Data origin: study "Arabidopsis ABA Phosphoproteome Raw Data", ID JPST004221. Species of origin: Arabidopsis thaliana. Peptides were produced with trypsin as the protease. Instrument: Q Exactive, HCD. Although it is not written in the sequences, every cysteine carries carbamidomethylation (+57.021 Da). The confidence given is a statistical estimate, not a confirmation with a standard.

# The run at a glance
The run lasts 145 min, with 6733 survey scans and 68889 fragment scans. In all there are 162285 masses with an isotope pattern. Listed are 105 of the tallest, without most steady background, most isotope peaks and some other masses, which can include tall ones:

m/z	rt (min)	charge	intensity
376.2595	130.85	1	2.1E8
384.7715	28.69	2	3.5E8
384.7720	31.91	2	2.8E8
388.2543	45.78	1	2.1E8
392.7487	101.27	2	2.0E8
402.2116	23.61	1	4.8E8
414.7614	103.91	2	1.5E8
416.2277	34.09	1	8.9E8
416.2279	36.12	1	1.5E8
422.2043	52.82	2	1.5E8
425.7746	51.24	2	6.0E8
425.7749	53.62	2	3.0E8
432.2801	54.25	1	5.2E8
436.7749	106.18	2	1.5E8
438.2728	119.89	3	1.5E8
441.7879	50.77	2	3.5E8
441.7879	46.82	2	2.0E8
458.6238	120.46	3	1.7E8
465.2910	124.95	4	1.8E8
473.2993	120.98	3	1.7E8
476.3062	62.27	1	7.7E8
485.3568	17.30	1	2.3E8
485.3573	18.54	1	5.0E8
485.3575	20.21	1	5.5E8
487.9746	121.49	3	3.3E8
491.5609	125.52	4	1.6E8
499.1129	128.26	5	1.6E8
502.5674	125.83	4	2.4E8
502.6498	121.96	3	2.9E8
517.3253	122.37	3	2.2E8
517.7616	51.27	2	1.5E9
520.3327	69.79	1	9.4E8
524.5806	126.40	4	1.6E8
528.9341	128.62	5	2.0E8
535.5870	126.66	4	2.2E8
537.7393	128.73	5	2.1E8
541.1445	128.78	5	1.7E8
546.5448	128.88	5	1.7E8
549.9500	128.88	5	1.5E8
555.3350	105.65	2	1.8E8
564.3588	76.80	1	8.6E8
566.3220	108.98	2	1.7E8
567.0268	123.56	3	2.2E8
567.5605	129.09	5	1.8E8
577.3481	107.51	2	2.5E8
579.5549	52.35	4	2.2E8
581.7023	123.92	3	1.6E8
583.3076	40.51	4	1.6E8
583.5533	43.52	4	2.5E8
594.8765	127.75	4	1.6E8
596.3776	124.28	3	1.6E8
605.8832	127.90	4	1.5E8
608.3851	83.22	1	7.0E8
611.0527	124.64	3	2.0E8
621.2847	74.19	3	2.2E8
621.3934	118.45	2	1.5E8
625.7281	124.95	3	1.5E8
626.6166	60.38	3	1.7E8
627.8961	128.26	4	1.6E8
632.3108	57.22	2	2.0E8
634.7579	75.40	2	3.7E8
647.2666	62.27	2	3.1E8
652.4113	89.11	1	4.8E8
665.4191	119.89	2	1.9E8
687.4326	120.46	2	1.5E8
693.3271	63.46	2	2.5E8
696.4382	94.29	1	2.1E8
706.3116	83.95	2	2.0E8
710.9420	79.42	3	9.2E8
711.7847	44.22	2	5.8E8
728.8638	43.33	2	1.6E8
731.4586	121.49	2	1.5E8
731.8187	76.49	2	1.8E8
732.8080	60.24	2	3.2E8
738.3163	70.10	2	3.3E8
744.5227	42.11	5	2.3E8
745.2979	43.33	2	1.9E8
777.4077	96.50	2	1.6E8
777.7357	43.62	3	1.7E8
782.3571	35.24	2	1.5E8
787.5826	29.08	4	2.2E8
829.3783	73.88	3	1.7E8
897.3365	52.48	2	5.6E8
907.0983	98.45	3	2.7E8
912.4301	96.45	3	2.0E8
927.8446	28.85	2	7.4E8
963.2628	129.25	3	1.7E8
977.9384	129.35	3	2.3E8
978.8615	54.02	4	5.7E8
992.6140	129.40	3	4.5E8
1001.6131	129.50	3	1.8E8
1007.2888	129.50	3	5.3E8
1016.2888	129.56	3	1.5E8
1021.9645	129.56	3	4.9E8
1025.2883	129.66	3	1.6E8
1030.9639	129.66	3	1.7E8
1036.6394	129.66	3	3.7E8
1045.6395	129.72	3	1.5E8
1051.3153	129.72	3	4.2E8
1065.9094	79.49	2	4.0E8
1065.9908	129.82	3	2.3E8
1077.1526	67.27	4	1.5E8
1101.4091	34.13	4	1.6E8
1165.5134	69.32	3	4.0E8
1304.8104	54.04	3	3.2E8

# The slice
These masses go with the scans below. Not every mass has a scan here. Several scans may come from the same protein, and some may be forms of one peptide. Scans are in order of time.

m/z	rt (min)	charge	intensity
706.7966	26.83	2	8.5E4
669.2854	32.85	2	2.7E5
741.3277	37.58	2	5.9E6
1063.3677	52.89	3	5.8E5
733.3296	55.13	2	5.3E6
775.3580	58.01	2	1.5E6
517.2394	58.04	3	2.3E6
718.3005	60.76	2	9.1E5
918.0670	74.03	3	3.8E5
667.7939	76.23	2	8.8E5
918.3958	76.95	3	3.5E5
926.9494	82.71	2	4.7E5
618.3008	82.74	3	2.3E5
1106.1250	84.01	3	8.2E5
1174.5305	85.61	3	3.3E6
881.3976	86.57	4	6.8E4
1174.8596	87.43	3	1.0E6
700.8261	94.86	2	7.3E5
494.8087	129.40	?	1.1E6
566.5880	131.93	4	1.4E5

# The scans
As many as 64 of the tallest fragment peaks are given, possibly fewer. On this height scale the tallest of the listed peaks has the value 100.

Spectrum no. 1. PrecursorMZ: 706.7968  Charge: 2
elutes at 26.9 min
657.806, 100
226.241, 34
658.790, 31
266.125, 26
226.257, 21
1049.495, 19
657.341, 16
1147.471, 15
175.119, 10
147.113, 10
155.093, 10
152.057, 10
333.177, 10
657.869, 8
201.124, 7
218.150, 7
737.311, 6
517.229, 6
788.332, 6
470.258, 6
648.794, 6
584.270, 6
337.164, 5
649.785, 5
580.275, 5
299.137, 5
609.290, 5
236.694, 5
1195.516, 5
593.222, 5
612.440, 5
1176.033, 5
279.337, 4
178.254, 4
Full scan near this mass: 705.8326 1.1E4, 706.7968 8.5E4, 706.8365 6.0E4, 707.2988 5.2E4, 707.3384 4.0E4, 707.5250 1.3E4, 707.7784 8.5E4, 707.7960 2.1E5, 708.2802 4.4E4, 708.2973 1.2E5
Assignments: [(657.806, "p-H3PO4 2+"), (266.125, "b2"), (1049.495, "y11-H3PO4"), (1147.471, "y11"), (147.113, "y1"), (333.177, "y3"), (737.311, "y7-H3PO4"), (517.229, "y5-H3PO4"), (337.164, "b3")]
Matches:
1) HQAGLAGYDS(ph)GEK	weak, 45%
2) something else	weak, 55%
From: Type II inositol polyphosphate 5-phosphatase 15 (IP5P15, Q84W55), if the peptide is right

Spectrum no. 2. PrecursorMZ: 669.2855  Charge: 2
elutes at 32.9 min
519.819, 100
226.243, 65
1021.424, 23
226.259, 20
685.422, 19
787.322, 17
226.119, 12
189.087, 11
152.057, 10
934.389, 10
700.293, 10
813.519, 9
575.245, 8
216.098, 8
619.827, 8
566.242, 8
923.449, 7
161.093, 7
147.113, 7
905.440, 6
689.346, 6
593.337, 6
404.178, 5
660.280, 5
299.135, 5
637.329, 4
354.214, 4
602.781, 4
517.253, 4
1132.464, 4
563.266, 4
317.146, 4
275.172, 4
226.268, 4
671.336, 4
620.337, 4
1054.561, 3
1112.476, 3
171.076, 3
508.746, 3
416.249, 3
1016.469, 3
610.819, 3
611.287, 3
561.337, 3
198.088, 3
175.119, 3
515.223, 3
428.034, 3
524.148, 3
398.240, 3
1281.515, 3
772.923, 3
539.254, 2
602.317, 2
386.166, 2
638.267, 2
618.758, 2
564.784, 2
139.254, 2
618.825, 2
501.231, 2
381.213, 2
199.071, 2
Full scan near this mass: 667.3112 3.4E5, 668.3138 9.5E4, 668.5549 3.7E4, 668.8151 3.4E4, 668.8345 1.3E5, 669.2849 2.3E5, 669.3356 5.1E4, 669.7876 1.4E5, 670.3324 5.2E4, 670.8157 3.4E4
Assignments: [(1021.424, "y9"), (787.322, "y7"), (189.087, "b2"), (934.389, "y8"), (700.293, "y6"), (575.245, "y10 2+"), (566.242, "y10-H2O 2+"), (923.449, "y9-H3PO4"), (161.093, "a2"), (147.113, "y1"), (689.346, "y7-H3PO4"), (404.178, "b4"), (660.280, "p-H2O 2+"), (299.135, "b3-H2O"), (1132.464, "y10-NH3"), (317.146, "b3"), (171.076, "b2-H2O"), (416.249, "y4-H3PO4"), (602.317, "y6-H3PO4"), (386.166, "b4-H2O"), (618.758, "y11 2+")]
Matches:
1) TSQSFSGESS(ph)IK	weak, 50%
2) TSQSFSGES(ph)SIK	weak, 50%
Positional isomers that this scan does not fully resolve.
From: hypothetical protein (AT9943_LOCUS7077, A0A7G2EA16)

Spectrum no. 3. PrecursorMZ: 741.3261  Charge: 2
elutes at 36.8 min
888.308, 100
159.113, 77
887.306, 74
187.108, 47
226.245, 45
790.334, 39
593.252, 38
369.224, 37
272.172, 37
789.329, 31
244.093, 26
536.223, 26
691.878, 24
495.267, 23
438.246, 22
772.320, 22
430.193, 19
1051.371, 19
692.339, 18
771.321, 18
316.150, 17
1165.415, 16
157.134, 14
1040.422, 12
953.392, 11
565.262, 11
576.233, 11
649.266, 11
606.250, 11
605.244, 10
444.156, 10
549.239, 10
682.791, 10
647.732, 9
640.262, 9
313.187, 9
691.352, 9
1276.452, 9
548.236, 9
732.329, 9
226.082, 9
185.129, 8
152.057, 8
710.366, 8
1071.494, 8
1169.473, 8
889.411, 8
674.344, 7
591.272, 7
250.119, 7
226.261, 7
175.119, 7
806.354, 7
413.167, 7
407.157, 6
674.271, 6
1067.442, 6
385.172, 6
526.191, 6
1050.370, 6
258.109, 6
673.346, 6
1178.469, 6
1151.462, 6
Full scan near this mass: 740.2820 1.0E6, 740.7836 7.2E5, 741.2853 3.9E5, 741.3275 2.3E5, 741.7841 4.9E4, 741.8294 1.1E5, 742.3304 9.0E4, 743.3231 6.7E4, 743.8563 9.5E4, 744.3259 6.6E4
Assignments: [(790.334, "b7"), (369.224, "y3"), (272.172, "y2"), (789.329, "y7-NH3"), (536.223, "y4"), (495.267, "y5-H3PO4"), (438.246, "y4-H3PO4"), (692.339, "p-H3PO4 2+"), (157.134, "a2"), (1040.422, "y9"), (953.392, "y8"), (576.233, "y10-H2O 2+"), (649.266, "y11 2+"), (640.262, "y11-H2O 2+"), (313.187, "b3"), (185.129, "b2"), (1071.494, "y10-H3PO4"), (1169.473, "y10"), (889.411, "b8"), (175.119, "y1"), (806.354, "y7"), (1151.462, "y10-H2O")]
Matches:
1) ALQESM(ox)NVGS(ph)PPR	very strong, 99%
From: Protein DA1-related 1 (DAR1, Q8W4F0)

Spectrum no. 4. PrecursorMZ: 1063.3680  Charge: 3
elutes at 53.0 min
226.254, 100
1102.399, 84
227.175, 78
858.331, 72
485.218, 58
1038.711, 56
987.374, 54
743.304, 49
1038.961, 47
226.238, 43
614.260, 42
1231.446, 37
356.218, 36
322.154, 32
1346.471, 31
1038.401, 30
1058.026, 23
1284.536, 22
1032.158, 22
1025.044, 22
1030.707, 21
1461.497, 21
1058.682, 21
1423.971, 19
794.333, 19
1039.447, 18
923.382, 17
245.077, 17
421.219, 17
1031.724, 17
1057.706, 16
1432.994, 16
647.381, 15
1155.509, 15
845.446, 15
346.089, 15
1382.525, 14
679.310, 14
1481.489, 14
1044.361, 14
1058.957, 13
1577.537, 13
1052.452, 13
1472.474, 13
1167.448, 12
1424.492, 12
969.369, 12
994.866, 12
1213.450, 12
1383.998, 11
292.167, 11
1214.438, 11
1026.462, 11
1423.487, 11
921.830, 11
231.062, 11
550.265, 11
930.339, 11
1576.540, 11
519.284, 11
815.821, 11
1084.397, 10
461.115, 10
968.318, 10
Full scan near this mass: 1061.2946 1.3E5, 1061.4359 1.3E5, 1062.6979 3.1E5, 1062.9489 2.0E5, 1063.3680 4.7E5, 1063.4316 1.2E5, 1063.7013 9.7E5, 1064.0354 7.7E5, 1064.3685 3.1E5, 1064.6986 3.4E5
Assignments: [(1102.399, "y8"), (227.175, "b2"), (858.331, "y6"), (485.218, "y3"), (987.374, "y7"), (743.304, "y5"), (614.260, "y4"), (1231.446, "y9"), (356.218, "b3"), (322.154, "y2"), (1346.471, "y10"), (1038.401, "y8-CH4SO"), (1284.536, "b10-H3PO4"), (1030.707, "p-H3PO4 3+"), (1461.497, "y11"), (794.333, "y6-CH4SO"), (923.382, "y7-CH4SO"), (245.077, "internal ED"), (421.219, "y3-CH4SO"), (647.381, "b5"), (1155.509, "b9-H3PO4"), (845.446, "b7-H3PO4"), (346.089, "internal DDD"), (1382.525, "b10"), (679.310, "y5-CH4SO"), (1577.537, "y12 13C"), (1472.474, "y22-H2O 2+"), (1167.448, "y9-CH4SO"), (969.369, "y7-H2O"), (994.866, "b16-H3PO4 2+"), (292.167, "internal YK"), (1026.462, "b8-H3PO4"), (231.062, "internal DD"), (550.265, "y4-CH4SO"), (930.339, "b15-H3PO4 2+"), (1576.540, "y12"), (519.284, "b4"), (1084.397, "y8-H2O"), (461.115, "internal DDDD"), (968.318, "y15 2+")]
Matches:
1) IIEYKS(ph)ET(ph)EEDDDDDEDEDEEYM(ox)R	very strong, 99%
From: Protein DA1-related 1 (DAR1, Q8W4F0)

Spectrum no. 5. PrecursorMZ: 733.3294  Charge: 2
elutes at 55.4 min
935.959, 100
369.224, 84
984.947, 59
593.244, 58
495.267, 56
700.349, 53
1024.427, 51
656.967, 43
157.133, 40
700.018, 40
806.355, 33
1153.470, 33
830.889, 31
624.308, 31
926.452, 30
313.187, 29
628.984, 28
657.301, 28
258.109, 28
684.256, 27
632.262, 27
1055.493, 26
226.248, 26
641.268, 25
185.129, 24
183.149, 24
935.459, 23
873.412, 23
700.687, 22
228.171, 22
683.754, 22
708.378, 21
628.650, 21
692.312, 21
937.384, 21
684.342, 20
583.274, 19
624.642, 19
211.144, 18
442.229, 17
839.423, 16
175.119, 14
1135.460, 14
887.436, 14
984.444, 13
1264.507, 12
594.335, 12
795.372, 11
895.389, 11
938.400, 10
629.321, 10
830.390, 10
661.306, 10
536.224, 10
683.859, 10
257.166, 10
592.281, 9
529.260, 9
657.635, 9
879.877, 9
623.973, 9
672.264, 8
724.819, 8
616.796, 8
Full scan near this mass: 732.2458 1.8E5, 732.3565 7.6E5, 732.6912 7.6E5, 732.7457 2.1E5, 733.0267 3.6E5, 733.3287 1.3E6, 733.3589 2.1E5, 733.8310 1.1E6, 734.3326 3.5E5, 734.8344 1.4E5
Relative to scan 3, the neutral mass is about 15.99 Da lighter. Recurring here: that scan's b2, b3, y1, y3, y4 and y7. Moved by the same mass, divided by the ion's charge: scan 3's b8 to 873.412, y9 to 1024.427, y10 to 1153.470, y11 2+ to 641.268.
Assignments: [(369.224, "y3"), (593.244, "y5"), (495.267, "y5-H3PO4"), (1024.427, "y9"), (157.133, "a2"), (806.355, "y7"), (1153.470, "y10"), (926.452, "y9-H3PO4"), (313.187, "b3"), (258.109, "internal QE"), (632.262, "y11-H2O 2+"), (1055.493, "y10-H3PO4"), (641.268, "y11 2+"), (185.129, "b2"), (873.412, "b8"), (708.378, "y7-H3PO4"), (692.312, "y6"), (684.342, "p-H3PO4 2+"), (442.229, "b4"), (839.423, "y8-H3PO4"), (175.119, "y1"), (1135.460, "y10-H2O"), (1264.507, "y11-NH3"), (594.335, "y6-H3PO4"), (536.224, "y4"), (592.281, "y11-H3PO4 2+"), (529.260, "b5"), (724.819, "p-NH3 2+")]
Matches:
1) ALQESMNVGS(ph)PPR	very strong, 99%
From: Protein DA1-related 1 (DAR1, Q8W4F0)

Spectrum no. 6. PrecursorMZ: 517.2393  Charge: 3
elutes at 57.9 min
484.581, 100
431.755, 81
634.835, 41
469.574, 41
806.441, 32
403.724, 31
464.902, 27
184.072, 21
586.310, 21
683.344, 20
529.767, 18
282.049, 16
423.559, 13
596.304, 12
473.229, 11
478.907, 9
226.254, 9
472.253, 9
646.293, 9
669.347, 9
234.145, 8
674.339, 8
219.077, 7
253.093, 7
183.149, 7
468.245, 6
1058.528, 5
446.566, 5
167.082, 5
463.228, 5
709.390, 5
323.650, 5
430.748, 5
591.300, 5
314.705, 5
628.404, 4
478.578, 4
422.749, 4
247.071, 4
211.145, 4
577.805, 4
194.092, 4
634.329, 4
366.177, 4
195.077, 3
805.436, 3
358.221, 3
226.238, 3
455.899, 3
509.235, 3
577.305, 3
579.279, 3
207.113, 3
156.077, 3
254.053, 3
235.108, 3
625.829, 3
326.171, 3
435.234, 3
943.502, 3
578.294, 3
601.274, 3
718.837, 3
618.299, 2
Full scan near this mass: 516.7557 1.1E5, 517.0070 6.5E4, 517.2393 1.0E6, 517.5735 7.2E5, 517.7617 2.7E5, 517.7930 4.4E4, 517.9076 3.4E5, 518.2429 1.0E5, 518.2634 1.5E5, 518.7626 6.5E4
Assignments: [(484.581, "p-H3PO4 3+"), (634.835, "y11 2+"), (806.441, "y7"), (403.724, "y7 2+"), (184.072, "b2-H3PO4"), (586.310, "y10 2+"), (529.767, "y9 2+"), (282.049, "b2"), (423.559, "y11 3+"), (596.304, "y5"), (472.253, "y8 2+"), (646.293, "b6-H3PO4"), (669.347, "y12-H3PO4 2+"), (234.145, "y2"), (253.093, "internal DH"), (183.149, "internal PI-CO"), (468.245, "y4"), (1058.528, "y9"), (463.228, "internal PIDH"), (709.390, "y6"), (323.650, "b6-H3PO4 2+"), (211.145, "internal PI"), (577.805, "y10-H2O 2+ 13C"), (366.177, "internal IDH"), (509.235, "b5-H3PO4"), (577.305, "y10-H2O 2+"), (579.279, "y5-NH3"), (207.113, "internal SF-CO"), (254.053, "a2"), (235.108, "internal SF"), (625.829, "y11-H2O 2+"), (326.171, "internal PID"), (943.502, "y8"), (578.294, "y5-H2O")]
Matches:
1) NS(ph)PIDHPLQSFSK	very strong, 99%
From: Protein MEI2-like 3 (ML3, Q9SVV9)

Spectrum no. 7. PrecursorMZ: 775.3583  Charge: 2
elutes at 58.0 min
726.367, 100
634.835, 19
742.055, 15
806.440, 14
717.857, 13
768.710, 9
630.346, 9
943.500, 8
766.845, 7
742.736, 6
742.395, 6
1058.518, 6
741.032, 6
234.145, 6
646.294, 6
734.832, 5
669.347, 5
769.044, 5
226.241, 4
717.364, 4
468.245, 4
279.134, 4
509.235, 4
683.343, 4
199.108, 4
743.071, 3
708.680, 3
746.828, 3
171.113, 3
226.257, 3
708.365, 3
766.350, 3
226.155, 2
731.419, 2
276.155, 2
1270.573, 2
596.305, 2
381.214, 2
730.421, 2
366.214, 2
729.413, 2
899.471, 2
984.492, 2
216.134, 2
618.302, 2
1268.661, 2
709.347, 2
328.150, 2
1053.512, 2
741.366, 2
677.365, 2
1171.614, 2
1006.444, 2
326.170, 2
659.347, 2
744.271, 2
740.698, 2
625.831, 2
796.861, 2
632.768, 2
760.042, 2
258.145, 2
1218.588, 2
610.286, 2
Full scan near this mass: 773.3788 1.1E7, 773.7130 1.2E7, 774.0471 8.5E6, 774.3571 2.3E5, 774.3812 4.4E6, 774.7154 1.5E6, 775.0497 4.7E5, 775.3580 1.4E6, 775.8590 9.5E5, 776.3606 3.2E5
The same neutral mass as scan 6, at another charge and at about the same time. Recurring here: scan 6's y2, y4, y5, y7, y8, y9 and y11 2+.
Assignments: [(726.367, "p-H3PO4 2+"), (634.835, "y11 2+"), (806.440, "y7"), (943.500, "y8"), (766.845, "p-NH3 2+"), (1058.518, "y9"), (234.145, "y2"), (646.294, "b6-H3PO4"), (669.347, "y12-H3PO4 2+"), (468.245, "y4"), (509.235, "b5-H3PO4"), (766.350, "p-H2O 2+"), (596.305, "y5"), (381.214, "y3"), (984.492, "b9-H3PO4"), (216.134, "y2-H2O"), (1268.661, "y11"), (1171.614, "y10"), (326.170, "internal PID"), (744.271, "b6"), (625.831, "y11-H2O 2+"), (1218.588, "b11-H3PO4")]
Matches:
1) NS(ph)PIDHPLQSFSK	very strong, 99%
From: Protein MEI2-like 3 (ML3, Q9SVV9)

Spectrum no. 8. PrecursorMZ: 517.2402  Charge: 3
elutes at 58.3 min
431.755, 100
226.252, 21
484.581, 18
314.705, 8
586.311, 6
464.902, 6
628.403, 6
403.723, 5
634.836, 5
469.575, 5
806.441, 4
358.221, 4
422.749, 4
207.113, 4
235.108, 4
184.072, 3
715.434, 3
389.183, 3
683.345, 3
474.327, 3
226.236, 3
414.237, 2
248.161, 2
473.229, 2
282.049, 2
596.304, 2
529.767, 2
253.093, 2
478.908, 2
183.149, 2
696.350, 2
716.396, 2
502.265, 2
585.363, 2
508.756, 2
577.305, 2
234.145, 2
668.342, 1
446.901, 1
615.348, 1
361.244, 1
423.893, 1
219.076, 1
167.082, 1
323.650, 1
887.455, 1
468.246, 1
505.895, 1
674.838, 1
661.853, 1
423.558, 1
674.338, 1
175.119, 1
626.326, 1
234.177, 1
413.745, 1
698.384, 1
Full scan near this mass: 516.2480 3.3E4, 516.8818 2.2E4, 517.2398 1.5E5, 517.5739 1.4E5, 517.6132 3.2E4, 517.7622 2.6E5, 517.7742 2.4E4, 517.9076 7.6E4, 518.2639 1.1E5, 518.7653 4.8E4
The same precursor as scan 6 and at about the same time. The peaks in common include that scan's y4, y5, y7, y7 2+, y9 2+, y10 2+, y11 2+ and y11 3+.
Assignments: [(484.581, "p-H3PO4 3+"), (586.311, "y10 2+"), (403.723, "y7 2+"), (634.836, "y11 2+"), (806.441, "y7"), (184.072, "b2-H3PO4"), (282.049, "b2"), (596.304, "y5"), (529.767, "y9 2+"), (577.305, "y10-H2O 2+"), (234.145, "y2"), (423.893, "y11 3+ 13C"), (323.650, "b6-H3PO4 2+"), (468.246, "y4"), (423.558, "y11 3+"), (626.326, "y11-NH3 2+")]
Matches:
1) NS(ph)PIDHPLQSFSK	very strong, 99%
From: Protein MEI2-like 3 (ML3, Q9SVV9)

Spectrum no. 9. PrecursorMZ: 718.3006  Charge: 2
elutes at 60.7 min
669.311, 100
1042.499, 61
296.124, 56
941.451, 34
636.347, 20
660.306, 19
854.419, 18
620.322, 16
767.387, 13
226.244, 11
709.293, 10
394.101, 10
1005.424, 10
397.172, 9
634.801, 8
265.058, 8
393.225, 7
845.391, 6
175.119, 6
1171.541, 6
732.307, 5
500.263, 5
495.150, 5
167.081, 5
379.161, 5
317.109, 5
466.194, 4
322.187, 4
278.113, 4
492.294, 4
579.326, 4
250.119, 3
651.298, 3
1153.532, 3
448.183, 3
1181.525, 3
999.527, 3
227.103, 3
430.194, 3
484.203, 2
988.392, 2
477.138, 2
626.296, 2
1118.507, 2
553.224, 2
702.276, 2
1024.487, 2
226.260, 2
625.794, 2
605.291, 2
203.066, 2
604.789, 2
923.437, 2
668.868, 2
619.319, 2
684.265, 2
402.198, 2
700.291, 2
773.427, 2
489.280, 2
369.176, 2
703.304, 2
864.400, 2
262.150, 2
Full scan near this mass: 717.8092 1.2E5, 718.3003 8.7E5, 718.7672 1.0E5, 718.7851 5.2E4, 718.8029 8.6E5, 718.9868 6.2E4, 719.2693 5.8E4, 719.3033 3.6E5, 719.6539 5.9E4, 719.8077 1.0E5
Assignments: [(669.311, "p-H3PO4 2+"), (1042.499, "y10"), (296.124, "b3-H3PO4"), (941.451, "y9"), (636.347, "y6"), (854.419, "y8"), (767.387, "y7"), (709.293, "p-H2O 2+"), (394.101, "b3"), (397.172, "b4-H3PO4"), (634.801, "y12 2+"), (265.058, "b2"), (393.225, "y3"), (175.119, "y1"), (1171.541, "y11"), (495.150, "b4"), (167.081, "b2-H3PO4"), (322.187, "y2"), (492.294, "y4"), (579.326, "y5"), (1153.532, "y11-H2O"), (227.103, "internal PE"), (484.203, "b5-H3PO4"), (477.138, "b4-H2O"), (626.296, "y12-H2O 2+ 13C"), (702.276, "b7-H3PO4"), (1024.487, "y10-H2O"), (625.794, "y12-H2O 2+"), (923.437, "y9-H2O"), (619.319, "y6-NH3")]
Matches:
1) S(ph)PETSSMGSVAFR	very strong, 99%
From: Protein MEI2-like 3 (ML3, Q9SVV9)

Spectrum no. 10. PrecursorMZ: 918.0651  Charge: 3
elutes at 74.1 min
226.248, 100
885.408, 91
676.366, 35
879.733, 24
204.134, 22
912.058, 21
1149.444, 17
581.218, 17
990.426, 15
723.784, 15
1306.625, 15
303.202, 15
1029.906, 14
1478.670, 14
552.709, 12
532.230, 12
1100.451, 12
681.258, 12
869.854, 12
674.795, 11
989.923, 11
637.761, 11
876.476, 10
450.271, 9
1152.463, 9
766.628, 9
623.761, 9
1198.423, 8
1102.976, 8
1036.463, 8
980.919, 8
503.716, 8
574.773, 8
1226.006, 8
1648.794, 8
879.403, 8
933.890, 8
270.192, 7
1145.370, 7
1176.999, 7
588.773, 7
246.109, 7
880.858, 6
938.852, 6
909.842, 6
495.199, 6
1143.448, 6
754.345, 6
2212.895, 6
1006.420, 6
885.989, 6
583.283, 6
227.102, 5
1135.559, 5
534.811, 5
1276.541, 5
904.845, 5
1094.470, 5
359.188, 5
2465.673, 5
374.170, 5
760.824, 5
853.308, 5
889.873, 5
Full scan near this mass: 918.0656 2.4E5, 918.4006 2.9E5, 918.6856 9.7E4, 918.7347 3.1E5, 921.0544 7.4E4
Assignments: [(885.408, "p-H3PO4 3+"), (676.366, "y6"), (204.134, "y2"), (912.058, "p-H2O 3+"), (581.218, "b10 2+"), (990.426, "b20-H3PO4 2+ 13C"), (723.784, "b13 2+"), (1306.625, "y13"), (303.202, "y3"), (1029.906, "b20-H2O 2+"), (1478.670, "y15"), (552.709, "b9 2+"), (532.230, "b10-H3PO4 2+"), (681.258, "b5"), (674.795, "b13-H3PO4 2+"), (989.923, "b20-H3PO4 2+"), (637.761, "b11 2+"), (876.476, "y8"), (450.271, "y4"), (1102.976, "b22-H3PO4 2+"), (1036.463, "y21 2+"), (503.716, "b9-H3PO4 2+"), (270.192, "b2"), (588.773, "b11-H3PO4 2+"), (938.852, "b18 2+"), (495.199, "b8 2+"), (1143.448, "b22-NH3 2+"), (754.345, "b7-H3PO4"), (583.283, "b5-H3PO4"), (227.102, "internal PE"), (1135.559, "y11"), (374.170, "internal PEF"), (889.873, "b18-H3PO4 2+")]
Matches:
1) RLS(ph)EDGNHDGIGDGNGSDSLPEFVGK	very strong, 99%
From: Type II inositol polyphosphate 5-phosphatase 15 (IP5P15, Q84W55)

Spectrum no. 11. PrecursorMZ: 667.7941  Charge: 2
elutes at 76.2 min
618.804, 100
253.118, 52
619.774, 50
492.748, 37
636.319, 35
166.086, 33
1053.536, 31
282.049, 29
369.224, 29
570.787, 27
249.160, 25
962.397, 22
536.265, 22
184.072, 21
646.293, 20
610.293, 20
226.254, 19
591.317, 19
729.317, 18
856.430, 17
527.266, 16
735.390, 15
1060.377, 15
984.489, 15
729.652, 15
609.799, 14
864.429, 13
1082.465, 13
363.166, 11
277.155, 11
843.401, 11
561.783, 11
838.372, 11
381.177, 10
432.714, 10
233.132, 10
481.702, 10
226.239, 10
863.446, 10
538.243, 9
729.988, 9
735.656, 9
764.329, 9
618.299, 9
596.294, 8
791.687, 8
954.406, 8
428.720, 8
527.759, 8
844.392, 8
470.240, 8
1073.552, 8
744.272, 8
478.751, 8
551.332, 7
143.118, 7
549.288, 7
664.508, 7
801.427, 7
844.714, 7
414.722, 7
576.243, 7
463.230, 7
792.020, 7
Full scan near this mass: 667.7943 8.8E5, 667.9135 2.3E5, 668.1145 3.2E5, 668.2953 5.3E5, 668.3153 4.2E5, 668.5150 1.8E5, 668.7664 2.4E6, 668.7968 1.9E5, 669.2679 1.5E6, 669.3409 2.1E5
Compared with scan 6, the neutral mass is about 215.12 Da lighter. Shared peaks include scan 6's b2. Moved by the same mass: that scan's y4 to 253.118 (y2 here), y5 to 381.177 (y3 here), y7 to 591.317 (y5 here), y9 to 843.401 (y7 here).
Assignments: [(618.804, "p-H3PO4 2+"), (253.118, "y2"), (492.748, "b9-H3PO4 2+"), (166.086, "y1"), (1053.536, "y9"), (282.049, "b2"), (536.265, "b10-H3PO4 2+"), (184.072, "b2-H3PO4"), (646.293, "b6-H3PO4"), (591.317, "y5"), (856.430, "b8-H3PO4"), (984.489, "b9-H3PO4"), (1082.465, "b9"), (363.166, "y3-H2O"), (843.401, "y7"), (561.783, "y10-H3PO4 2+"), (381.177, "y3"), (954.406, "b8"), (428.720, "b8-H3PO4 2+"), (744.272, "b6"), (576.243, "b10-H2O 2+"), (463.230, "internal PIDH")]
Matches:
1) NS(ph)PIDHPLQSF	very strong, 99%
From: Protein MEI2-like 3 (ML3, Q9SVV9)

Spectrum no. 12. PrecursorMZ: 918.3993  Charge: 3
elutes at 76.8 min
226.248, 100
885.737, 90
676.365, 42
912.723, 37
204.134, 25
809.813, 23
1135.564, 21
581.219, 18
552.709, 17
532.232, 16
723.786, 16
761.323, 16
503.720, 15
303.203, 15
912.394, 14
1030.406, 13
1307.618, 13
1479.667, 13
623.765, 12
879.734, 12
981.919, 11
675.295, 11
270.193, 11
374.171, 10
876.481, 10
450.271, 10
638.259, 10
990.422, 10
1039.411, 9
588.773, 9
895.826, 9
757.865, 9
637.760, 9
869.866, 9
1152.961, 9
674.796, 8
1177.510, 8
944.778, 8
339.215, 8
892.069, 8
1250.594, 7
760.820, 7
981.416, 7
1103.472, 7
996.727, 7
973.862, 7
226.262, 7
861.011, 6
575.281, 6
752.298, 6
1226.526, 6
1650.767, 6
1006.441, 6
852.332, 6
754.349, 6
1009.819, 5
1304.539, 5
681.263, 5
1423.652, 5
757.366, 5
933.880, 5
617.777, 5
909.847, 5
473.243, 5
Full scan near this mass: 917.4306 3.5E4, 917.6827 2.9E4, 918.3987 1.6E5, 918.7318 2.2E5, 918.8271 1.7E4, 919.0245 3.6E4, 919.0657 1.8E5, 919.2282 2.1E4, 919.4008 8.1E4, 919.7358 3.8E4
Against scan 10, this peptide measures about 1.00 Da heavier. The peaks in common include that scan's b11 2+, b13 2+, y2, y3, y4, y6, y8 and y11. Shifted by that mass: that scan's y13 to 1307.618, y15 to 1479.667.
Assignments: [(885.737, "p-H3PO4 3+"), (676.365, "y6"), (912.723, "p-NH3 3+"), (204.134, "y2"), (809.813, "b15 2+"), (1135.564, "y11"), (581.219, "b10 2+"), (552.709, "b9 2+"), (532.232, "b10-H3PO4 2+"), (723.786, "b13 2+"), (503.720, "b9-H3PO4 2+"), (303.203, "y3"), (912.394, "p-H2O 3+"), (1030.406, "b20-H2O 2+"), (1307.618, "y13"), (1479.667, "y15"), (675.295, "b13-H3PO4 2+ 13C"), (270.193, "b2"), (374.171, "internal PEF"), (876.481, "y8"), (450.271, "y4"), (638.259, "b11 2+ 13C"), (990.422, "b20-H3PO4 2+"), (1039.411, "b20 2+"), (588.773, "b11-H3PO4 2+"), (637.760, "b11 2+"), (674.796, "b13-H3PO4 2+"), (339.215, "b3-H3PO4"), (1250.594, "y12"), (760.820, "b15-H3PO4 2+"), (1103.472, "b22-H3PO4 2+"), (973.862, "b19-H2O 2+"), (752.298, "b14 2+"), (1226.526, "b24-H3PO4 2+"), (1006.441, "b9-H3PO4"), (852.332, "b7"), (754.349, "b7-H3PO4"), (681.263, "b5"), (933.880, "b19-H3PO4 2+"), (473.243, "internal PEFV")]
Matches:
1) RLS(ph)EDGNHDGIGDGN(deam)GSDSLPEFVGK	strong, 90%
From: Type II inositol polyphosphate 5-phosphatase 15 (IP5P15, Q84W55)

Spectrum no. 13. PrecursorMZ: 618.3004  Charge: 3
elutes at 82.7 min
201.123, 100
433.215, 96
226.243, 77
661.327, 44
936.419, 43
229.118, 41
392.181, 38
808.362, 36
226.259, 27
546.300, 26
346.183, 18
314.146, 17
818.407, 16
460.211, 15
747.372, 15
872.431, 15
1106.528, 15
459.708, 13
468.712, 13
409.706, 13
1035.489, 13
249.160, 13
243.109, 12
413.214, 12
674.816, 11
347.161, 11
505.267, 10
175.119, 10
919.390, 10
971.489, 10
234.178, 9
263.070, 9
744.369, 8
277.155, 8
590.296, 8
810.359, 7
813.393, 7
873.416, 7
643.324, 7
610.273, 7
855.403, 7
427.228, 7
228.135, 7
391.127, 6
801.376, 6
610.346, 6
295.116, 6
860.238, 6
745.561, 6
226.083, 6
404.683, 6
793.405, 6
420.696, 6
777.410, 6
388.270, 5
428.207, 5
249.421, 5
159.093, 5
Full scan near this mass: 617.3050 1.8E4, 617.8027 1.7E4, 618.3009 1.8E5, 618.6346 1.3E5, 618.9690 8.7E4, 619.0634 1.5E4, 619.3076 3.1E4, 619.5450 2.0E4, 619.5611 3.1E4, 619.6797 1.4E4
Assignments: [(201.123, "a2"), (433.215, "y4"), (661.327, "y6"), (936.419, "y8"), (229.118, "b2"), (392.181, "b3"), (808.362, "y7"), (546.300, "y5"), (346.183, "y3"), (314.146, "internal NQA"), (818.407, "b7"), (460.211, "y8-H2O 2+ 13C"), (747.372, "b6"), (1106.528, "y10"), (459.708, "y8-H2O 2+"), (468.712, "y8 2+"), (1035.489, "y9"), (249.160, "internal LY-CO"), (243.109, "internal NQ"), (413.214, "internal NQAV"), (674.816, "y12 2+"), (505.267, "b4"), (175.119, "y1"), (919.390, "y8-NH3"), (971.489, "y9-CH4SO"), (263.070, "internal M(ox)D"), (744.369, "y7-CH4SO"), (277.155, "internal LY"), (427.228, "internal INQA"), (228.135, "internal IN"), (391.127, "internal QM(ox)D"), (801.376, "b7-NH3"), (404.683, "y7 2+")]
Matches:
1) DLYINQAVQM(ox)DISGNR	very strong, 99%
From: Small ribosomal subunit protein eS7y (RPS7B, Q9M885)

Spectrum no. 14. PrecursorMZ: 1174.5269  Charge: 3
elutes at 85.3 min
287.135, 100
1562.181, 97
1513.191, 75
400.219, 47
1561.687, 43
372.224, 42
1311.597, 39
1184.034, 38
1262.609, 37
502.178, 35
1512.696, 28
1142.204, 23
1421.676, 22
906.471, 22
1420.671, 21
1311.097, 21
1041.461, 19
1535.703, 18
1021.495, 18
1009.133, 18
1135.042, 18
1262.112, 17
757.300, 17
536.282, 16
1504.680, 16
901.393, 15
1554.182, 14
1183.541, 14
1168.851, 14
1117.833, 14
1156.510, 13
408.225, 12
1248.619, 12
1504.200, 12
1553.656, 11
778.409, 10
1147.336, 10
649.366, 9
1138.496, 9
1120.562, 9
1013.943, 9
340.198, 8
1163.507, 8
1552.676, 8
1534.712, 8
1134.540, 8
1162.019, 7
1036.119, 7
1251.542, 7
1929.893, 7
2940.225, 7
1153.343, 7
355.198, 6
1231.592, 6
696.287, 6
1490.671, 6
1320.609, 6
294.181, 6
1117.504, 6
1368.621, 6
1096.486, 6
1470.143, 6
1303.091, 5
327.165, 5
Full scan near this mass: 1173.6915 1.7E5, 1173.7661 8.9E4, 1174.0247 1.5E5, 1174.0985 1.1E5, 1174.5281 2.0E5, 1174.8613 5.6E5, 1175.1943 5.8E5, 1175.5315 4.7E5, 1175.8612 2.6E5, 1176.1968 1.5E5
Assignments: [(287.135, "b3"), (1562.181, "y28 2+ 13C"), (1513.191, "y28-H3PO4 2+ 13C"), (400.219, "b4"), (1561.687, "y28 2+"), (372.224, "a4"), (1311.597, "y23 2+ 13C"), (1184.034, "y20 2+ 13C"), (1262.609, "y23-H3PO4 2+ 13C"), (502.178, "internal PSSDD"), (1512.696, "y28-H3PO4 2+"), (1421.676, "y12 13C"), (906.471, "y7"), (1420.671, "y12"), (1311.097, "y23 2+"), (1021.495, "y8"), (1135.042, "y20-H3PO4 2+ 13C"), (1262.112, "y23-H3PO4 2+"), (536.282, "y4"), (901.393, "b9"), (1183.541, "y20 2+"), (1168.851, "p-NH3 3+"), (1156.510, "b12"), (408.225, "y3"), (1248.619, "y10"), (778.409, "y6"), (649.366, "y5"), (1138.496, "b12-H2O"), (1120.562, "y9"), (1013.943, "y17 2+"), (340.198, "internal PNK"), (1552.676, "y28-H2O 2+"), (1534.712, "y13"), (1134.540, "y20-H3PO4 2+"), (355.198, "internal KPE"), (1231.592, "y10-NH3"), (294.181, "y2"), (1368.621, "y24 2+")]
Matches:
1) TANLPSSDDPSAPNKPES(ph)VNGDQVDQEIQNFK	very strong, 99%
From: Serine/threonine-protein kinase BSK2 (BSK2, Q9LS26)

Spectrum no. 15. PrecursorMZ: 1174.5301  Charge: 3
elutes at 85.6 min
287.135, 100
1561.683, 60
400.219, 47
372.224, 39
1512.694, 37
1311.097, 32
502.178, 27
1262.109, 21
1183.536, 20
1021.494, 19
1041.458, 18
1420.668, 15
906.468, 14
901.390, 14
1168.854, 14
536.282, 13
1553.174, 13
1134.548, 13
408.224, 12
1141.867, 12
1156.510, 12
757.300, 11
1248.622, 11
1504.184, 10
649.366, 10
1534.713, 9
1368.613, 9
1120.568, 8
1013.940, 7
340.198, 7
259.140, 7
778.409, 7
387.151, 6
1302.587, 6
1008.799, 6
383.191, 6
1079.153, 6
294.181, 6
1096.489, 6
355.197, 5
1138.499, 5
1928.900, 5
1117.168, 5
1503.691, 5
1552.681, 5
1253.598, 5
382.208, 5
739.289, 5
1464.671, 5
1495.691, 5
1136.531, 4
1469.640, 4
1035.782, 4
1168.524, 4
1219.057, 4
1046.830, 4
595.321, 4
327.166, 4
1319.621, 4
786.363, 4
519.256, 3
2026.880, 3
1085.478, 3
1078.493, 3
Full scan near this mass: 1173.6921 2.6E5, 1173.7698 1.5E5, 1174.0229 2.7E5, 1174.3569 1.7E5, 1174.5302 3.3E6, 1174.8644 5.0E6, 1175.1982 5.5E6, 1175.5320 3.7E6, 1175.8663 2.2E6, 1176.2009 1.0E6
Same precursor as scan 14 and at about the same time. Shared peaks include that scan's y10, y12, y13, y17 2+, y20 2+, y23 2+, y24 2+ and y28 2+.
Assignments: [(287.135, "b3"), (1561.683, "y28 2+"), (400.219, "b4"), (372.224, "a4"), (1512.694, "y28-H3PO4 2+"), (1311.097, "y23 2+"), (502.178, "internal PSSDD"), (1262.109, "y23-H3PO4 2+"), (1183.536, "y20 2+"), (1021.494, "y8"), (1420.668, "y12"), (906.468, "y7"), (901.390, "b9"), (1168.854, "p-NH3 3+"), (536.282, "y4"), (1553.174, "y28-NH3 2+"), (1134.548, "y20-H3PO4 2+"), (408.224, "y3"), (1141.867, "p-H3PO4 3+"), (1156.510, "b12"), (1248.622, "y10"), (649.366, "y5"), (1534.713, "y13"), (1368.613, "y24 2+"), (1120.568, "y9"), (1013.940, "y17 2+"), (340.198, "internal PNK"), (259.140, "a3"), (778.409, "y6"), (387.151, "internal PSSD"), (1302.587, "y23-NH3 2+"), (383.191, "b4-NH3"), (1079.153, "y29 3+"), (294.181, "y2"), (355.197, "internal KPE"), (1138.499, "b12-H2O"), (1928.900, "y17-H3PO4"), (1117.168, "y30 3+"), (1552.681, "y28-H2O 2+"), (382.208, "b4-H2O"), (1495.691, "b15"), (1469.640, "y26 2+"), (1168.524, "p-H2O 3+"), (1219.057, "y21 2+"), (595.321, "internal PSAPNK"), (1319.621, "y24-H3PO4 2+"), (786.363, "b8"), (519.256, "y4-NH3"), (2026.880, "y17"), (1085.478, "b11")]
Matches:
1) TANLPSSDDPSAPNKPES(ph)VNGDQVDQEIQNFK	very strong, 99%
From: Serine/threonine-protein kinase BSK2 (BSK2, Q9LS26)

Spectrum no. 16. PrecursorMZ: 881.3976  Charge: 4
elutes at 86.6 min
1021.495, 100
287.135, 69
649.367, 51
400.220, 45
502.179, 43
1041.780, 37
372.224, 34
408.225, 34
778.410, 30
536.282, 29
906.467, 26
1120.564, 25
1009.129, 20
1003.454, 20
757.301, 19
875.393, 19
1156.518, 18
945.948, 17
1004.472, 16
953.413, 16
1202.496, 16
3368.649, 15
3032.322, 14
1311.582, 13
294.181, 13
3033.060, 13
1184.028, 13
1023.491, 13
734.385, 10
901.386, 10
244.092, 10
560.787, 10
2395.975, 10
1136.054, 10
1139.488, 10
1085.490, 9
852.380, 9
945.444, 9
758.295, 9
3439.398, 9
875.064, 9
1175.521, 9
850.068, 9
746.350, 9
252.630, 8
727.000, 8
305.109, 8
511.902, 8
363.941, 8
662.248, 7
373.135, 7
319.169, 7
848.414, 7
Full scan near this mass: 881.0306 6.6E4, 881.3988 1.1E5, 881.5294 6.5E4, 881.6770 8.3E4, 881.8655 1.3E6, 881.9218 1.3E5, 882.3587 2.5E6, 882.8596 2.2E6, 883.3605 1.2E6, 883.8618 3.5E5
Relative to scan 15, the neutral mass is about 0.99 Da heavier. The peaks in common include that scan's y2, y3, y4, y5, y6, y7, y8 and y9. Moved by the same mass, divided by the ion's charge: that scan's y20 2+ to 1184.028, y23 2+ to 1311.582.
Assignments: [(1021.495, "y8"), (287.135, "b3"), (649.367, "y5"), (400.220, "b4"), (502.179, "internal PSSDD"), (1041.780, "y28 3+"), (372.224, "a4"), (408.225, "y3"), (778.410, "y6"), (536.282, "y4"), (906.467, "y7"), (1120.564, "y9"), (1156.518, "b12"), (945.948, "b19-H3PO4 2+ 13C"), (1004.472, "y8-NH3"), (1311.582, "y23 2+"), (294.181, "y2"), (1184.028, "y20 2+"), (901.386, "b9"), (244.092, "internal DQ"), (560.787, "y9 2+"), (1139.488, "b12-NH3"), (945.444, "b19-H3PO4 2+"), (1175.521, "y20-NH3 2+"), (373.135, "internal DQE")]
Matches:
1) TANLPSSDDPSAPNKPES(ph)VN(deam)GDQVDQEIQNFK	moderate, 75%
2) TANLPSSDDPSAPN(deam)KPES(ph)VNGDQVDQEIQNFK	very weak, 10%
3) something else	very weak, 15%
From: Serine/threonine-protein kinase BSK2 (BSK2, Q9LS26)

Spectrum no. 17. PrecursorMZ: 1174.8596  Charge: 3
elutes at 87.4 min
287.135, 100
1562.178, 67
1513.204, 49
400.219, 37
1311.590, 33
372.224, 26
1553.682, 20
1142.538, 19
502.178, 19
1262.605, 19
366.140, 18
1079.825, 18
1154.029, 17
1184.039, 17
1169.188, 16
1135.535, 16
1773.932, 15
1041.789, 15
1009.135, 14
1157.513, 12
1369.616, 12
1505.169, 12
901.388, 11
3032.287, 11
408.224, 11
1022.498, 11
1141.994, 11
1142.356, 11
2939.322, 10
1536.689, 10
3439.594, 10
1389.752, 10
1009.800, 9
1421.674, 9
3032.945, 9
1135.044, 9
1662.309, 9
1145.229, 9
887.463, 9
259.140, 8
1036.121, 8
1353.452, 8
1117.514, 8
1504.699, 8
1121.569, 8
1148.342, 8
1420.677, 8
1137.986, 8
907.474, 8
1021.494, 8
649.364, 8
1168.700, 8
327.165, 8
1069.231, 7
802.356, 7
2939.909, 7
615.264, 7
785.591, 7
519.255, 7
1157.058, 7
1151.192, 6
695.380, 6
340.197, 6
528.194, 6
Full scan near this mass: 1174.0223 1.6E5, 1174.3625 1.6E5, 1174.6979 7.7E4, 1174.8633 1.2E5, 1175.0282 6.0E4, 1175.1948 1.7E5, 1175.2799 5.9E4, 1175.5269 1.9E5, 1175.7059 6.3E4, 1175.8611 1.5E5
Compared with scan 15, this peptide measures about 0.99 Da heavier. Shared peaks include scan 15's b3, b4, b9, y3, y5, y8 and y12. Moved by the same mass, divided by the ion's charge: that scan's y23 2+ to 1311.590, y28 2+ to 1562.178.
Assignments: [(287.135, "b3"), (1562.178, "y28 2+"), (400.219, "b4"), (1311.590, "y23 2+"), (372.224, "a4"), (502.178, "internal PSSDD"), (1262.605, "y23-H3PO4 2+"), (1169.188, "p-NH3 3+"), (1135.535, "y20-NH3 2+"), (901.388, "b9"), (408.224, "y3"), (1421.674, "y12 13C"), (1135.044, "y20-H2O 2+"), (259.140, "a3"), (1420.677, "y12"), (1021.494, "y8"), (649.364, "y5"), (519.255, "y4-NH3"), (340.197, "internal PNK")]
Matches:
1) TANLPSSDDPS(ph)APNKPESVN(deam)GDQVDQEIQNFK	moderate, 75%
2) TANLPSSDDPS(ph)APN(deam)KPESVNGDQVDQEIQNFK	very weak, 15%
From: Serine/threonine-protein kinase BSK2 (BSK2, Q9LS26)

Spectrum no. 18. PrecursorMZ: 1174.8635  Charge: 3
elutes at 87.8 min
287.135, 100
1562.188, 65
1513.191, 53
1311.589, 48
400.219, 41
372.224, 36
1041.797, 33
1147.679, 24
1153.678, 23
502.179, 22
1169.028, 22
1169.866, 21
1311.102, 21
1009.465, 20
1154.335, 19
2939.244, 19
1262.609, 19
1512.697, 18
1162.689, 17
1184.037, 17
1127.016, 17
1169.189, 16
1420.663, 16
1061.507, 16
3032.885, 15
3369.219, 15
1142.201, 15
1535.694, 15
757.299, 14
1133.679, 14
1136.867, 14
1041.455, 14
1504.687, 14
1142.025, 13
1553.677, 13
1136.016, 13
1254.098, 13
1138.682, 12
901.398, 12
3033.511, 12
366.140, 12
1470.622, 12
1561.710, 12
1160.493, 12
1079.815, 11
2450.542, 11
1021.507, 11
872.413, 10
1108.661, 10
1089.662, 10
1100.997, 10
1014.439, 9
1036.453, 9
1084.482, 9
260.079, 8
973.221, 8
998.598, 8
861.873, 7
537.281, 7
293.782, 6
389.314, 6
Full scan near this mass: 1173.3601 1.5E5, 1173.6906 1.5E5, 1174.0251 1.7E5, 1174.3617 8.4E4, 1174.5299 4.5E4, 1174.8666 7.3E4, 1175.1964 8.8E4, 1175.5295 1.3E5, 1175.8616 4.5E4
Compared with scan 15, the neutral mass is about 1.00 Da heavier. Recurring here: scan 15's b3, b4, b9, y8 and y12. Shifted by that mass, divided by the ion's charge: scan 15's y13 to 1535.694, y23 2+ to 1311.589, y28 2+ to 1562.188.
Assignments: [(287.135, "b3"), (1562.188, "y28 2+"), (1513.191, "y28-H3PO4 2+"), (1311.589, "y23 2+"), (400.219, "b4"), (372.224, "a4"), (502.179, "internal PSSDD"), (2939.244, "y26"), (1262.609, "y23-H3PO4 2+"), (1169.189, "p-NH3 3+"), (1420.663, "y12"), (1142.201, "p-H3PO4 3+"), (1535.694, "y13"), (1553.677, "y28-NH3 2+"), (901.398, "b9"), (1021.507, "y8")]
Matches:
1) TANLPSSDDPS(ph)APNKPESVN(deam)GDQVDQEIQNFK	weak, 60%
2) something else	weak, 40%
From: Serine/threonine-protein kinase BSK2 (BSK2, Q9LS26), if the peptide is right

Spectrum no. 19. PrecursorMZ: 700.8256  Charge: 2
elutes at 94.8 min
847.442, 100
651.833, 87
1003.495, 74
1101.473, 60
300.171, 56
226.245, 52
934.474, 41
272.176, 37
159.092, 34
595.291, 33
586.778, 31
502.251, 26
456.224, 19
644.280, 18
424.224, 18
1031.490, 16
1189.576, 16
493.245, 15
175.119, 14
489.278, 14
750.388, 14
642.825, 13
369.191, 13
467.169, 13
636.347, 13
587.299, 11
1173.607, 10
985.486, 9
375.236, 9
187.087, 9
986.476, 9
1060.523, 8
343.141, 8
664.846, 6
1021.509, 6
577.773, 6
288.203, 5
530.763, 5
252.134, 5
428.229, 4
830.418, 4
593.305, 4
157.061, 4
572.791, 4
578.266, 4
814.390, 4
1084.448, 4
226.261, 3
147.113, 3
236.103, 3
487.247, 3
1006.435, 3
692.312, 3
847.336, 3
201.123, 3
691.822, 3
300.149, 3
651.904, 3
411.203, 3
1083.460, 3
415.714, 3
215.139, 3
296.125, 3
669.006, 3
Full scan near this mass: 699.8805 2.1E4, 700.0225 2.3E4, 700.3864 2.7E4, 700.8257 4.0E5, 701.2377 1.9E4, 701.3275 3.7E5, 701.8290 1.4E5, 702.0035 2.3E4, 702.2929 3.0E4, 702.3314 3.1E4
Assignments: [(847.442, "y7"), (651.833, "p-H3PO4 2+"), (1003.495, "y9-H3PO4"), (1101.473, "y9"), (300.171, "b2"), (934.474, "y8"), (272.176, "a2"), (159.092, "immonium W"), (595.291, "y10-H3PO4 2+"), (502.251, "y9-H3PO4 2+"), (456.224, "b4-H3PO4"), (644.280, "y10 2+"), (424.224, "y7 2+"), (1189.576, "y10-H3PO4"), (175.119, "y1"), (489.278, "y4"), (750.388, "y6"), (369.191, "b3-H3PO4"), (467.169, "b3"), (636.347, "y5"), (375.236, "y3"), (288.203, "y2"), (830.418, "y7-NH3"), (814.390, "b7-H3PO4"), (1084.448, "y9-NH3"), (692.312, "p-NH3 2+"), (201.123, "internal SL"), (691.822, "p-H2O 2+"), (1083.460, "y9-H2O"), (415.714, "y7-NH3 2+")]
Matches:
1) IWS(ph)SPNFNSLR	very strong, 99%
From: hypothetical protein (AT9943_LOCUS7077, A0A7G2EA16)

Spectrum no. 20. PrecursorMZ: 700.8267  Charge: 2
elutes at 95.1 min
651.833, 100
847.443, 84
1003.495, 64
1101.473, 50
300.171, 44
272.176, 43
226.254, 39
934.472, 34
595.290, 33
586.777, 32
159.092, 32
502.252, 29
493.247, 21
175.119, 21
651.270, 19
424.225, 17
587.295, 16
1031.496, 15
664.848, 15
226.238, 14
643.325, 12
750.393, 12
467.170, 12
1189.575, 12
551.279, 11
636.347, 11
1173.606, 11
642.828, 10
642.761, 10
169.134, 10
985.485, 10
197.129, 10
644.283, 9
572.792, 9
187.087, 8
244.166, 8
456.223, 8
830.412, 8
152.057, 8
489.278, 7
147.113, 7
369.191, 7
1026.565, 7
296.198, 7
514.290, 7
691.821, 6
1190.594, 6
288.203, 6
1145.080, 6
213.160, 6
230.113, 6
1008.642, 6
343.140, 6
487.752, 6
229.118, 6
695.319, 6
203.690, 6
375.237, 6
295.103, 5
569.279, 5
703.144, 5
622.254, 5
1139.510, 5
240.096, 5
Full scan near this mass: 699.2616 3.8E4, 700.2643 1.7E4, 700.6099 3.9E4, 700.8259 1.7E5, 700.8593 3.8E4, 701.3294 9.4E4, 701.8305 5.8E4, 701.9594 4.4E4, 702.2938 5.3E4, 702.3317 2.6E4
The same precursor as scan 19 and at about the same time. The peaks in common include that scan's y4, y5, y6, y7, y7 2+, y8, y9 and y10 2+.
Assignments: [(651.833, "p-H3PO4 2+"), (847.443, "y7"), (1003.495, "y9-H3PO4"), (1101.473, "y9"), (300.171, "b2"), (272.176, "a2"), (934.472, "y8"), (595.290, "y10-H3PO4 2+"), (159.092, "immonium W"), (502.252, "y9-H3PO4 2+"), (175.119, "y1"), (424.225, "y7 2+"), (750.393, "y6"), (467.170, "b3"), (1189.575, "y10-H3PO4"), (636.347, "y5"), (644.283, "y10 2+"), (456.223, "b4-H3PO4"), (830.412, "y7-NH3"), (489.278, "y4"), (369.191, "b3-H3PO4"), (691.821, "p-H2O 2+"), (288.203, "y2"), (375.237, "y3")]
Matches:
1) IWS(ph)SPNFNSLR	strong, 90%
From: hypothetical protein (AT9943_LOCUS7077, A0A7G2EA16)

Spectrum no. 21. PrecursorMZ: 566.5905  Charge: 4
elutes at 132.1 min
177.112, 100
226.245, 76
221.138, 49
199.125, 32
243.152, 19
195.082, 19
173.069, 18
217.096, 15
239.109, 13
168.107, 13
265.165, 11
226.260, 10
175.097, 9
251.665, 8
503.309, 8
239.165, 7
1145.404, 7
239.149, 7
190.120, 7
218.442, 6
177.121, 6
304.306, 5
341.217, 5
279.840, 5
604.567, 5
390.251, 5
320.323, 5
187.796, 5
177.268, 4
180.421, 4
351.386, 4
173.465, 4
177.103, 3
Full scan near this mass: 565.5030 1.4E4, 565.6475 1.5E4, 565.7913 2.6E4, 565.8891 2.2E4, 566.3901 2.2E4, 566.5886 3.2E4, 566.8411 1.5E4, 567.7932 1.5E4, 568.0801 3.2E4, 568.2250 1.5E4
Assignments: none
Matches: unassigned

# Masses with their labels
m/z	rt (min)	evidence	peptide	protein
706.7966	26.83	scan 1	HQAGLAGYDS(ph)GEK (only a guess)	IP5P15, if the peptide is right
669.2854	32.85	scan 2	TSQSFSGESS(ph)IK (site uncertain)	hypothetical protein (A0A7G2EA16)
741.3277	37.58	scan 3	ALQESM(ox)NVGS(ph)PPR	DAR1
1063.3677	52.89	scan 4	IIEYKS(ph)ET(ph)EEDDDDDEDEDEEYM(ox)R	DAR1
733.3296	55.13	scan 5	ALQESMNVGS(ph)PPR	DAR1
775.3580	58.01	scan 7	NS(ph)PIDHPLQSFSK	ML3
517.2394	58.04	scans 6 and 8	NS(ph)PIDHPLQSFSK	ML3
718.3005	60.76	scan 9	S(ph)PETSSMGSVAFR	ML3
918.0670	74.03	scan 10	RLS(ph)EDGNHDGIGDGNGSDSLPEFVGK	IP5P15
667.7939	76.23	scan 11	NS(ph)PIDHPLQSF	ML3
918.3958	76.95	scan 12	RLS(ph)EDGNHDGIGDGN(deam)GSDSLPEFVGK	IP5P15
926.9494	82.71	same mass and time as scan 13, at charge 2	DLYINQAVQM(ox)DISGNR	RPS7B
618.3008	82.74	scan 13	DLYINQAVQM(ox)DISGNR	RPS7B
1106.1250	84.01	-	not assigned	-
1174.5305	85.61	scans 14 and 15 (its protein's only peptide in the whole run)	TANLPSSDDPSAPNKPES(ph)VNGDQVDQEIQNFK	BSK2 (rests on one peptide)
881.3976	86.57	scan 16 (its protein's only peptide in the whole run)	TANLPSSDDPSAPNKPES(ph)VN(deam)GDQVDQEIQNFK (uncertain)	BSK2 (rests on one peptide)
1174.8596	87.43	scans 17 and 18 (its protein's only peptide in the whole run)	TANLPSSDDPS(ph)APNKPESVN(deam)GDQVDQEIQNFK (uncertain)	BSK2 (rests on one peptide)
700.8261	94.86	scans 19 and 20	IWS(ph)SPNFNSLR	hypothetical protein (A0A7G2EA16)
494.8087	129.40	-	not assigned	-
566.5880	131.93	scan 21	not assigned	-

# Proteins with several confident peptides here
- Scans 2, 19 and 20: 2 peptides of hypothetical protein (AT9943_LOCUS7077, A0A7G2EA16). These scans cover residues 937-948 and 1004-1014 of its 1097 residues.
- Scans 3, 4 and 5: 2 peptides of Protein DA1-related 1 (DAR1, Q8W4F0). These scans cover residues 71-94 and 157-169 of its 553 residues.
- Scans 6, 7, 8, 9 and 11: 3 peptides of Protein MEI2-like 3 (ML3, Q9SVV9). These scans cover residues 365-377 and 513-525 of its 759 residues.